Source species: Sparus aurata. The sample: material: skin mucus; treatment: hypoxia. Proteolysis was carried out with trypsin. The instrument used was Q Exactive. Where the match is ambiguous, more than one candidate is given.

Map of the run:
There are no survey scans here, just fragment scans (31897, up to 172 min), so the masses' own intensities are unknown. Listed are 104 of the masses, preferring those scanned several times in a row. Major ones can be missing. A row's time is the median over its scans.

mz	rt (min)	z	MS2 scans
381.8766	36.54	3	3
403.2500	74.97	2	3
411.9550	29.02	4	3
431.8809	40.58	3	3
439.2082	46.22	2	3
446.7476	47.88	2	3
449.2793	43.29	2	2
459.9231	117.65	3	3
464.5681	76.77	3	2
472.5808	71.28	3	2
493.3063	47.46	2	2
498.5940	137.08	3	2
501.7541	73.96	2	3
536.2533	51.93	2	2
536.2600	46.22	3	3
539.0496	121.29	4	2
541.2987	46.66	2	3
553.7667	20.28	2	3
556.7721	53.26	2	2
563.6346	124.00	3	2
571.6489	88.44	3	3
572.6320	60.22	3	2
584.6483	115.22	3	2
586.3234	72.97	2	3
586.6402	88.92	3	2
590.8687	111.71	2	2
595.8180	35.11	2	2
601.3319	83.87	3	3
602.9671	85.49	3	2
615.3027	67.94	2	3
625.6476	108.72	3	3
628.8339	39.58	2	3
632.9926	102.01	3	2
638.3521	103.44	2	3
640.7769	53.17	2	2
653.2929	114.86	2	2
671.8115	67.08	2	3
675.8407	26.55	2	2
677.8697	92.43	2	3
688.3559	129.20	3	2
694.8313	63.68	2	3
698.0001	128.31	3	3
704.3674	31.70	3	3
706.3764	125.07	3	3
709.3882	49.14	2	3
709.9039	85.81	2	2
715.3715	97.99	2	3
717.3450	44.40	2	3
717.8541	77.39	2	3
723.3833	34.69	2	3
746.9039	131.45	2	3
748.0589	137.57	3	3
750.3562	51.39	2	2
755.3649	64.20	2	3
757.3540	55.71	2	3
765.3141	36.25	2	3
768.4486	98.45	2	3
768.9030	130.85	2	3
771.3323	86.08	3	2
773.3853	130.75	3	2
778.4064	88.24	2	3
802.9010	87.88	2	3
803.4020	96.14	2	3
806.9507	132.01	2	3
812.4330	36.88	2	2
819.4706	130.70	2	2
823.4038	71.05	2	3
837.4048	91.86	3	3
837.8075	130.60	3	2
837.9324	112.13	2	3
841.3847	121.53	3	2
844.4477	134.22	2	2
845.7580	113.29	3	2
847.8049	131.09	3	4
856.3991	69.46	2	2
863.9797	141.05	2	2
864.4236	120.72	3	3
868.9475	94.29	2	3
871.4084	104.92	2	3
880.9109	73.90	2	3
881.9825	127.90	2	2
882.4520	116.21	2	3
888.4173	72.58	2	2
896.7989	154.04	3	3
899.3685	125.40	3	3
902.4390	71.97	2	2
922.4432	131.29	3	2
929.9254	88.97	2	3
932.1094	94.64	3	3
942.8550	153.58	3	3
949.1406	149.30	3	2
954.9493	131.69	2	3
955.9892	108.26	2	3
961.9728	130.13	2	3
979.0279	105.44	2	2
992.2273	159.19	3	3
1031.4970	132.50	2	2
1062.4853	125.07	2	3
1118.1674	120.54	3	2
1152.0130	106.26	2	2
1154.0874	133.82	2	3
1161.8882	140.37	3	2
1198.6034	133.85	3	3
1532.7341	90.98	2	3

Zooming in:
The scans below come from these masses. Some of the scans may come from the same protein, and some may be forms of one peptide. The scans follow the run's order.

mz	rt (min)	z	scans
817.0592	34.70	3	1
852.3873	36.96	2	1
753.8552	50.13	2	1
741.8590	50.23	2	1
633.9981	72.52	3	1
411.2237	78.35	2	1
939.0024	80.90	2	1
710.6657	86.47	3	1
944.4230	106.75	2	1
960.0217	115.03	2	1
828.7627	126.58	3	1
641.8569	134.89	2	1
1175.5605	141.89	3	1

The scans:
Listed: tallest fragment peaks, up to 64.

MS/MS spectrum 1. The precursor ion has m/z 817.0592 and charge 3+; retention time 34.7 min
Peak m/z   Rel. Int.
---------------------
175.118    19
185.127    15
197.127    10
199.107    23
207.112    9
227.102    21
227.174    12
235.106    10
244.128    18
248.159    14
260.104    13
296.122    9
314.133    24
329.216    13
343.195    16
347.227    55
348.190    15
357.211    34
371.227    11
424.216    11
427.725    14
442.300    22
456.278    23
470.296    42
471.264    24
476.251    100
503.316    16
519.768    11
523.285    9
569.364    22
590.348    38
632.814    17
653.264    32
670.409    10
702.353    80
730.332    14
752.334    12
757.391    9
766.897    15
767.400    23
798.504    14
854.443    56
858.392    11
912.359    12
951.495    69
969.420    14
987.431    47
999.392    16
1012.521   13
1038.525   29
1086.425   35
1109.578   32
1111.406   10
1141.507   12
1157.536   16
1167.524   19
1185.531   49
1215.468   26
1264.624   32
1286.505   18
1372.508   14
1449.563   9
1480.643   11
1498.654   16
Candidate: ELSREDQEPTPESPPSAQPQAR (0.90)
Source protein: Tyrosine-protein phosphatase non-receptor type (ptpn2b, A0A671TQ98)
Marked peaks:
175.118  y1
296.122  internal PES-H2O
314.133  internal PES
427.725  y8++
471.264  y4
476.251  y9++
519.768  y10++
632.814  y12++
730.332  b6
757.391  y7
854.443  y8
858.392  b7
951.495  y9
969.420  b8-H2O
987.431  b8
1038.525  y10
1157.536  a10
1167.524  b10-H2O
1185.531  b10
1264.624  y12
1480.643  b13-H2O
1498.654  b13

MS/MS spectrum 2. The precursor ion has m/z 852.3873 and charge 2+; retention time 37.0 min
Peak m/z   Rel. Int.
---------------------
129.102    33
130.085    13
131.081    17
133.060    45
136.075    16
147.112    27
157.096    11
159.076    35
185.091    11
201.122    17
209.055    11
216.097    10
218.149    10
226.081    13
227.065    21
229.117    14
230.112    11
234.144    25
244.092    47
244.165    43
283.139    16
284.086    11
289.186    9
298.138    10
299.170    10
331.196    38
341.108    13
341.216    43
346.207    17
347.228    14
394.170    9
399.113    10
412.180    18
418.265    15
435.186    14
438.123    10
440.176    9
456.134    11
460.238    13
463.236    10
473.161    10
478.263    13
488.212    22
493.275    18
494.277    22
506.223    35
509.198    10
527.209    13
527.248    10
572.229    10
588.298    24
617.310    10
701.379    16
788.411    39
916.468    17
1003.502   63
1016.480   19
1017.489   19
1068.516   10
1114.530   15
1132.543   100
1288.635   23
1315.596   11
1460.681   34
Candidate: DQGDGVESQSLQESPK (0.99)
Source protein: Golgin A2 (GOLGA2, A0A671V0P9)
Marked peaks:
129.102  y1-H2O
130.085  y1-NH3
147.112  y1
157.096  internal GV
185.091  internal SP
201.122  internal SL
216.097  a2
226.081  b2-H2O
227.065  b2-NH3
229.117  internal VE
244.092  b2
244.165  y2
284.086  b3-NH3
331.196  y3
399.113  b4-NH3
456.134  b5-NH3
460.238  y4
473.161  b5
572.229  b6
588.298  y5
701.379  y6
788.411  y7
916.468  y8
1003.502  y9
1114.530  y10-H2O
1132.543  y10
1288.635  y12
1460.681  y14

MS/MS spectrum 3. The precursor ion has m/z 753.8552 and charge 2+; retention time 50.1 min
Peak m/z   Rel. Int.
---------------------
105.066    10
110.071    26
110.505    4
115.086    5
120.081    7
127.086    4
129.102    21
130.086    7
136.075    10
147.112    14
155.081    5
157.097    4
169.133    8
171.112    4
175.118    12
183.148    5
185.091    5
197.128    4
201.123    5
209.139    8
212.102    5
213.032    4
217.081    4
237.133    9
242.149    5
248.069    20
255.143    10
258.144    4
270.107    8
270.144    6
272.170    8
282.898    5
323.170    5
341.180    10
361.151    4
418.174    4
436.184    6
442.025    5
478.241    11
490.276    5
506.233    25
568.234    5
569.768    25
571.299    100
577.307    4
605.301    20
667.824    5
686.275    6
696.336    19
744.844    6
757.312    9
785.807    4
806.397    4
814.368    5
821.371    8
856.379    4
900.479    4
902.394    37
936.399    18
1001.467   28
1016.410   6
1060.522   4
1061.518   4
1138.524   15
Candidate: DGPVHVSEDPMAPR (0.99)
Source protein: Ubiquitin carboxyl-terminal hydrolase (USP10, A0A671XR58)
Marked peaks:
110.071  H immonium
127.086  internal GP-CO
155.081  internal GP
169.133  internal PV-CO
175.118  y1
197.128  internal PV
209.139  internal VH-CO
217.081  internal SE
237.133  internal VH
255.143  y2-NH3
270.107  b3
272.170  y2
478.241  a5
506.233  b5
569.768  y10++
571.299  y5
577.307  a6
605.301  b6
667.824  y12++
696.336  y13++
744.844  precursor-H2O++
821.371  b8
902.394  y8
936.399  b9
1001.467  y9
1138.524  y10

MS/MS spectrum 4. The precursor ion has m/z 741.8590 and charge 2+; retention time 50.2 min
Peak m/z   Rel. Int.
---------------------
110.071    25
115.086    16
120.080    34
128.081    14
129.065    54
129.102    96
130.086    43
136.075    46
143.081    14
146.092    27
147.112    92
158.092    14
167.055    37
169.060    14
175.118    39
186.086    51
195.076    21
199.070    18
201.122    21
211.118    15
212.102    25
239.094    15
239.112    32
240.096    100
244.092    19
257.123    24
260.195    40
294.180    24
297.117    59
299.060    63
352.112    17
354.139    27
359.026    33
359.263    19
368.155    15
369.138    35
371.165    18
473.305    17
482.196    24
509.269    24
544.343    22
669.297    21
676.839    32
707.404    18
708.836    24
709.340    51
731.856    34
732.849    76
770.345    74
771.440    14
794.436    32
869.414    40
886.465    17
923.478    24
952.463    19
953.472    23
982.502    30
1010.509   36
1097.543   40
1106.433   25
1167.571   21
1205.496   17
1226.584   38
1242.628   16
Candidate: QQESSESYANVLK (0.99)
Source protein: RAB guanine nucleotide exchange factor (GEF) 1 (LOC115581979, A0A671VQK6)
Marked peaks:
129.102  y1-H2O
130.086  y1-NH3
136.075  Y immonium
147.112  y1
239.112  b2-H2O
240.096  b2-NH3
257.123  b2
260.195  y2
359.263  y3
368.155  b3-H2O
369.138  b3-NH3
473.305  y4
544.343  y5
707.404  y6
732.849  precursor-H2O++
794.436  y7
923.478  y8
1010.509  y9
1097.543  y10
1106.433  b10-H2O
1205.496  b11-H2O
1226.584  y11

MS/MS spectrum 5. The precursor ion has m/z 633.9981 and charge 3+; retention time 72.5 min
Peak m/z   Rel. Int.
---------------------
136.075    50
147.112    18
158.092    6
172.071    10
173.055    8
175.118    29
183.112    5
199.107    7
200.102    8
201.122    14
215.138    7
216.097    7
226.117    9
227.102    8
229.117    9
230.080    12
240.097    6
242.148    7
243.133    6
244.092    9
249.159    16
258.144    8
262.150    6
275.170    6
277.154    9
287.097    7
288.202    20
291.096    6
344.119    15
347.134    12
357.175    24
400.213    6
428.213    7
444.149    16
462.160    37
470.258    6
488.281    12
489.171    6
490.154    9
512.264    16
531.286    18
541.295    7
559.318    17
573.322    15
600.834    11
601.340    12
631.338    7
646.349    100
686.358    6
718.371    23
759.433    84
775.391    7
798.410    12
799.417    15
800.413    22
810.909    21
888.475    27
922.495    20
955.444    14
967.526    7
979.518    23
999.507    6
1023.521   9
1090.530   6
Candidate: LDQLAQQSQGLSDQLQK (0.99)
Source protein: Golgin A2 (GOLGA2, A0A671V0P9)
Marked peaks:
147.112  y1
201.122  a2
229.117  b2
258.144  y2-NH3
275.170  y2
357.175  b3
470.258  b4
541.295  b5
631.338  y5
718.371  y6
888.475  y8
999.507  y9-NH3
Probable co-eluting peptide: DGNGYISAAELR, 2+, precursor 633.31. Ions: b2 173.055, y1 175.118, b3 287.097, y2 288.202, b4 344.119, y4 488.281, y5 559.318, y6 646.349, y7 759.433, y8 922.495, y9 979.518

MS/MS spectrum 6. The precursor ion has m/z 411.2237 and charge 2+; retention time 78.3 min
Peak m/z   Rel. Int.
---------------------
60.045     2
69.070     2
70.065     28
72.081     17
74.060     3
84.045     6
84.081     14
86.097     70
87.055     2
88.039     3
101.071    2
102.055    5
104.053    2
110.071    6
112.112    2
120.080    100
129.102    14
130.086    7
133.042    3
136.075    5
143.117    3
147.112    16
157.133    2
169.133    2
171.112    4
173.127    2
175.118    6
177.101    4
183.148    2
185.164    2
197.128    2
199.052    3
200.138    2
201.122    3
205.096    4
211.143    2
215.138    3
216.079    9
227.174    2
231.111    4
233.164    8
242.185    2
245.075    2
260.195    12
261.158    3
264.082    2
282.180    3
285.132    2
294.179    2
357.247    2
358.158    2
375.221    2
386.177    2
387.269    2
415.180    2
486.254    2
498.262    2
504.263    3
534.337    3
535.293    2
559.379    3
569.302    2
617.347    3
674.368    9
Candidate: FGIEDLK (0.99)
Source protein: Thymocyte nuclear protein 1 (THYN1, A0A671WS41)
Marked peaks:
84.045  E-H2O immonium
84.081  K-NH3 immonium
86.097  L/I immonium
88.039  D immonium
102.055  E immonium
120.080  F immonium
129.102  y1-H2O
130.086  y1-NH3
143.117  internal GI-CO
147.112  y1
171.112  internal GI
177.101  a2
205.096  b2
242.185  y2-H2O
245.075  internal ED
260.195  y2
358.158  internal IED
375.221  y3
415.180  internal GIED
486.254  y4-H2O
504.263  y4
617.347  y5
674.368  y6

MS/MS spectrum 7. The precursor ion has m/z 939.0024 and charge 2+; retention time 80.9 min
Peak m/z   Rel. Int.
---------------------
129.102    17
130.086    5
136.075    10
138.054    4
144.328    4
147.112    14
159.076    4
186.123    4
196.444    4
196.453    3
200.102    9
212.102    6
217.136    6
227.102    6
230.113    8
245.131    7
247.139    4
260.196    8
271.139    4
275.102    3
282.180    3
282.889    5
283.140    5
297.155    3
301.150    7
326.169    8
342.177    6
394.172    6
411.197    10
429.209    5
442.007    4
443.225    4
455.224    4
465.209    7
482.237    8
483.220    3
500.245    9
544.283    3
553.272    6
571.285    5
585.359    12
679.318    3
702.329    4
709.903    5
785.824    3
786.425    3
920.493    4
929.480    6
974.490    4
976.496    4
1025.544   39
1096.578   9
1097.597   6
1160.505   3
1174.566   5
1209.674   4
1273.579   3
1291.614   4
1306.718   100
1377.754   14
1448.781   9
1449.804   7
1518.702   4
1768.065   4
Candidate: SAAQAAAPLAPAAAGAAAAAAGR (0.80) / SAAAQAAPLAPAAAGAAAAAAGR (0.10)
The order of two neighbouring residues is in doubt.
Source protein: ATP-dependent RNA helicase DHX29 (DHX29, A0A671V593), if the peptide is right
Marked peaks (top candidate):
159.076  b2
200.102  internal AQ
212.102  b3-H2O
230.113  b3
271.139  internal AAQ
282.180  internal APL
342.177  internal AAQA
411.197  b5-H2O
429.209  b5
482.237  b6-H2O
483.220  b6-NH3
500.245  b6
553.272  b7-H2O
571.285  b7
786.425  y10
1025.544  y13
1096.578  y14
1209.674  y15
1306.718  y16
1377.754  y17
1448.781  y18

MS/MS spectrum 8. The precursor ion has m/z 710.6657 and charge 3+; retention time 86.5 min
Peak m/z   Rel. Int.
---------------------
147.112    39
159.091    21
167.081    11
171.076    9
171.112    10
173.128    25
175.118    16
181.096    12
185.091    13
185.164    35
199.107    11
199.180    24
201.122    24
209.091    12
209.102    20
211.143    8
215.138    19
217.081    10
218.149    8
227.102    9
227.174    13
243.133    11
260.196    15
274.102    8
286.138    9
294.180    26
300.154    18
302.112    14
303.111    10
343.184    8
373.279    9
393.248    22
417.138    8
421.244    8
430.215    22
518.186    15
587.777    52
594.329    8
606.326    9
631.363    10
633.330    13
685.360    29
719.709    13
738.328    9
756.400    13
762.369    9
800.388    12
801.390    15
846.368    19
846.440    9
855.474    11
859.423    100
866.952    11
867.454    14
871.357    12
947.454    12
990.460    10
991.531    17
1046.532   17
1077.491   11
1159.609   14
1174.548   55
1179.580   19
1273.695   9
Candidate: EPLVTDWDPSMPESERNK (0.99)
Source protein: HLA class II histocompatibility antigen, DRB1-4 beta chain-like (LOC115577687, A0A671TU64)
Marked peaks:
147.112  y1
159.091  W immonium
199.107  a2
209.091  b2-H2O
227.102  b2
417.138  internal DWD
421.244  b4-H2O
430.215  y7++
518.186  internal TDWD
587.777  y10++
633.330  y5
738.328  y12++
762.369  y6
846.368  y14++
859.423  y7
990.460  y8
1077.491  y9
1174.548  y10
Probable co-eluting peptide: RATVENEFVLLK, 2+, precursor 709.90. Ions: y2 260.196, y3 373.279, b7 800.388, b8 947.454, b10 1159.609

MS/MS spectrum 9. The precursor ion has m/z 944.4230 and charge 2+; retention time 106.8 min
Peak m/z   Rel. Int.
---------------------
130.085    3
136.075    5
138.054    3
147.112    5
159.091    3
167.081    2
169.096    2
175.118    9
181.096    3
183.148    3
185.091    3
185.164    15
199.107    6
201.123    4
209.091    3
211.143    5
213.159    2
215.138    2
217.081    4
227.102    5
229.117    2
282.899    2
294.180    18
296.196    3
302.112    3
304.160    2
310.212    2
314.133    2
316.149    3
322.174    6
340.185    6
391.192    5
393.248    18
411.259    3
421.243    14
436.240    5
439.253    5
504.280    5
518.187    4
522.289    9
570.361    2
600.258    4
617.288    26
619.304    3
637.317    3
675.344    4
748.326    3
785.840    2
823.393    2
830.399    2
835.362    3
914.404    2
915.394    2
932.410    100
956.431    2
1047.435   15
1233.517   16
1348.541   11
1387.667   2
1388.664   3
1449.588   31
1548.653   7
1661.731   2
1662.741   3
Compared with scan 8, this peptide measures about 242.14 Da lighter. Shared peaks include scan 8's b2. Moved by the same mass: scan 8's y5 to 391.192 (y3 here), y7 to 617.288 (y5 here), y8 to 748.326 (y6 here), y9 to 835.362 (y7 here), y10 to 932.410 (y8 here).
Candidate: EPLVTDWDPSMPESER (0.99)
Source protein: HLA class II histocompatibility antigen, DRB1-4 beta chain-like (LOC115577687, A0A671TU64)
Marked peaks:
159.091  W immonium
167.081  internal PS-H2O
175.118  y1
183.148  internal PL-CO
185.091  internal PS
185.164  internal LV-CO
199.107  a2
201.123  internal VT
209.091  b2-H2O
211.143  internal PL
213.159  internal LV
217.081  internal TD
227.102  b2
302.112  internal DW
304.160  y2
310.212  internal PLV
314.133  internal PES
316.149  internal VTD
322.174  b3-H2O
340.185  b3
391.192  y3
411.259  a4
421.243  b4-H2O
439.253  b4
518.187  internal TDWD
522.289  b5-H2O
600.258  y5-NH3
617.288  y5
637.317  b6-H2O
748.326  y6
823.393  b7-H2O
835.362  y7
914.404  y8-H2O
932.410  y8
956.431  b8
1047.435  y9
1233.517  y10
1348.541  y11
1449.588  y12
1548.653  y13
1661.731  y14
1662.741  y14 13C

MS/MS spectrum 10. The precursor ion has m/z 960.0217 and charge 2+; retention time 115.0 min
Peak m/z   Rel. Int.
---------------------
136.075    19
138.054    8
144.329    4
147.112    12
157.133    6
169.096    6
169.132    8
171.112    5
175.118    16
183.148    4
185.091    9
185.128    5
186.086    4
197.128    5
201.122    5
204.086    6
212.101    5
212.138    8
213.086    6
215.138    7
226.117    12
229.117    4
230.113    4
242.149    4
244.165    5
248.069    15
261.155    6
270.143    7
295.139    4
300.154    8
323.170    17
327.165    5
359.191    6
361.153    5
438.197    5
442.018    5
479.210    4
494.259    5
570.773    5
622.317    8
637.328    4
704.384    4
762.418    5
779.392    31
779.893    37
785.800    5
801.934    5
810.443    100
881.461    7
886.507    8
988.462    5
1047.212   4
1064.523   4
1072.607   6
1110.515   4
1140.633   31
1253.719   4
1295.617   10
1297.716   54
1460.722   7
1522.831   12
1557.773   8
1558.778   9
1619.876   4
Candidate: ALDPPQPQSVSNAVNLLR (0.90)
Source protein: ATP-dependent RNA helicase DHX29 (DHX29, A0A671V593)
Marked peaks:
157.133  a2
175.118  y1
185.128  b2
300.154  b3
323.170  internal PPQ
438.197  internal DPPQ
494.259  b5
622.317  b6
637.328  internal PQPQSV
704.384  y13-H2O++
801.934  y15-NH3++
810.443  y15++
886.507  y8
1072.607  y10
1297.716  y12
1522.831  y14
1619.876  y15

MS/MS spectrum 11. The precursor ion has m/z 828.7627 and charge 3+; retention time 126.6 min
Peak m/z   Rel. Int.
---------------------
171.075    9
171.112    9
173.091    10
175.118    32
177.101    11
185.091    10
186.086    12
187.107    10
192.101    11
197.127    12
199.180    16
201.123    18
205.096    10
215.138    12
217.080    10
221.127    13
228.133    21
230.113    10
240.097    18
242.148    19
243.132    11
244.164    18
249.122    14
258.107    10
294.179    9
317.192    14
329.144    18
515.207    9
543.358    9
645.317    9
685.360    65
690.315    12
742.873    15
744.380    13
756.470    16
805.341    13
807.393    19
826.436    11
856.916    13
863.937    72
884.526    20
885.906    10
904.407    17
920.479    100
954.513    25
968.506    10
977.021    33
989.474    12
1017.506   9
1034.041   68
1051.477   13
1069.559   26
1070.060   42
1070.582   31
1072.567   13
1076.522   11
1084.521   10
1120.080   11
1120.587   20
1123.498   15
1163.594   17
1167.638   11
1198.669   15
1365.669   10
Candidate: ASSTANIILEDC[Carbamidomethyl]RVPLGNMLGPR (0.99)
Source protein: Short-chain specific acyl-CoA dehydrogenase, mitochondrial (ACADS, A0A671XPE7)
Marked peaks:
171.112  internal LG
173.091  internal TA
175.118  y1
186.086  internal AN
197.127  internal VP
215.138  internal LE-CO
228.133  internal NI
243.132  internal LE
329.144  b4-H2O
515.207  b6-NH3
645.317  b7
685.360  y12++
742.873  y13++
744.380  y7
807.393  y14++
863.937  y15++
920.479  y16++
954.513  y9
968.506  y17-NH3++
977.021  y17++
1034.041  y18++
1069.559  y19++
1070.060  y19++ 13C
1120.080  y20++
1120.587  y20++ 13C
1163.594  y21++

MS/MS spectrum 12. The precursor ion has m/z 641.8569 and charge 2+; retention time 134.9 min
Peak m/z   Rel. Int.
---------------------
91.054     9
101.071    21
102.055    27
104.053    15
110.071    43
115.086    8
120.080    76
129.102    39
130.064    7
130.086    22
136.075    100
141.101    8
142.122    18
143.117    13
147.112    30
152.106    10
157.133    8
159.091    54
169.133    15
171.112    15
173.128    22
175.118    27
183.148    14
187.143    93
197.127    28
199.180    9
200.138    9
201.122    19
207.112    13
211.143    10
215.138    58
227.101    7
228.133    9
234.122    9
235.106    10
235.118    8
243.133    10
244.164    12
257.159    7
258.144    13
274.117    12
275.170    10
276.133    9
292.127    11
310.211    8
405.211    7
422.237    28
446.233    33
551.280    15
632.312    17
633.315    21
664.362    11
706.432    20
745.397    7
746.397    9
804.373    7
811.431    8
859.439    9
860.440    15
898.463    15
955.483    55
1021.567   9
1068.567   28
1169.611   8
Candidate: LTIGSFLEFQK (0.99)
Source protein: Calcium uptake protein 1, mitochondrial (MICU1, A0A671YSS3)
Marked peaks:
101.071  Q immonium
102.055  E immonium
120.080  F immonium
129.102  y1-H2O
130.086  y1-NH3
147.112  y1
187.143  a2
197.127  b2-H2O
215.138  b2
257.159  y2-H2O
258.144  y2-NH3
274.117  internal GSF-H2O
275.170  y2
292.127  internal GSF
310.211  b3-H2O
405.211  y3-NH3
422.237  y3
551.280  y4
664.362  y5
811.431  y6
898.463  y7
955.483  y8
1068.567  y9
1169.611  y10

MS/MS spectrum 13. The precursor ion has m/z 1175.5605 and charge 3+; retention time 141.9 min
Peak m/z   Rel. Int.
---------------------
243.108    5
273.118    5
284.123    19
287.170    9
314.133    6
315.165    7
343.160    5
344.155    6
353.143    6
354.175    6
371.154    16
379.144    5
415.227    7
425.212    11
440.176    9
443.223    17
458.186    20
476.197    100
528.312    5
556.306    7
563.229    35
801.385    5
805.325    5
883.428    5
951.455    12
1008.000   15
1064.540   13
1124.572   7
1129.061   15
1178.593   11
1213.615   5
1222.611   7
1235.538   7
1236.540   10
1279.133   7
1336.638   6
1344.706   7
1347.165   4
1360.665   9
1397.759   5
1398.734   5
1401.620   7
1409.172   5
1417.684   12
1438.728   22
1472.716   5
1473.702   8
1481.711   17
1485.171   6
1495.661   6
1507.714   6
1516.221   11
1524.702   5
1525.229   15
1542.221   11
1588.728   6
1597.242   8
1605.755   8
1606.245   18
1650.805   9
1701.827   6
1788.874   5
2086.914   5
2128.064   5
Candidate: SGAVGAITSLYFRDPDHNLIEVSNYNQSPEGSS (0.99)
Source protein: Glyoxalase domain-containing protein 5 (GLOD5, A0A671W9D7)
Marked peaks:
243.108  internal NQ
284.123  internal PEG
287.170  a4
314.133  internal SPE
315.165  b4
354.175  b5-H2O
371.154  internal SPEG
379.144  y4
415.227  a6
425.212  b6-H2O
443.223  b6
458.186  y5-H2O
476.197  y5
528.312  a7
556.306  b7
563.229  y6
805.325  y8
951.455  b18++
1008.000  b19++
1064.540  b20++
1129.061  b21++
1178.593  b22++
1279.133  b24++
1360.665  b25++
1409.172  b26-NH3++
1417.684  b26++
1438.728  b14
1472.716  b27-H2O++
1481.711  b27++
1485.171  y26++
1516.221  b28-H2O++
1525.229  b28++
1597.242  y29-NH3++
1605.755  y29++
1606.245  y29++ 13C
1650.805  b16
2086.914  y19
2128.064  b20

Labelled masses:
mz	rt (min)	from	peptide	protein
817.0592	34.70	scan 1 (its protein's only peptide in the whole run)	ELSREDQEPTPESPPSAQPQAR	ptpn2b (rests on one peptide)
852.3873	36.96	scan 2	DQGDGVESQSLQESPK	GOLGA2
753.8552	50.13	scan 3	DGPVHVSEDPMAPR	USP10
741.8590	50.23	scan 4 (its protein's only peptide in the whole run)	QQESSESYANVLK	RAB guanine nucleotide exchange factor (GEF) 1 (A0A671VQK6) (rests on one peptide)
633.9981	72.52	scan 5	LDQLAQQSQGLSDQLQK	GOLGA2
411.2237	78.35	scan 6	FGIEDLK	THYN1
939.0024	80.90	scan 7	SAAQAAAPLAPAAAGAAAAAAGR (uncertain)	DHX29, if the peptide is right
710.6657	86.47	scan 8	EPLVTDWDPSMPESERNK	HLA class II histocompatibility antigen, DRB1-4 beta chain-like (A0A671TU64)
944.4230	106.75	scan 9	EPLVTDWDPSMPESER	HLA class II histocompatibility antigen, DRB1-4 beta chain-like (A0A671TU64)
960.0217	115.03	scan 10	ALDPPQPQSVSNAVNLLR	DHX29
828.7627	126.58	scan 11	ASSTANIILEDC[Carbamidomethyl]RVPLGNMLGPR	ACADS
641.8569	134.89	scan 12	LTIGSFLEFQK	MICU1
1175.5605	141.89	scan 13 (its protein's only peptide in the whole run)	SGAVGAITSLYFRDPDHNLIEVSNYNQSPEGSS	GLOD5 (rests on one peptide)

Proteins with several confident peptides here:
- Scans 2 and 5: 2 peptides of Golgin A2 (GOLGA2, A0A671V0P9). These scans cover residues 226-242 and 758-773 of its 1106 residues.
- Scans 8 and 9: 2 peptides of HLA class II histocompatibility antigen, DRB1-4 beta chain-like (LOC115577687, A0A671TU64). These scans cover residues 197-214 of its 378 residues.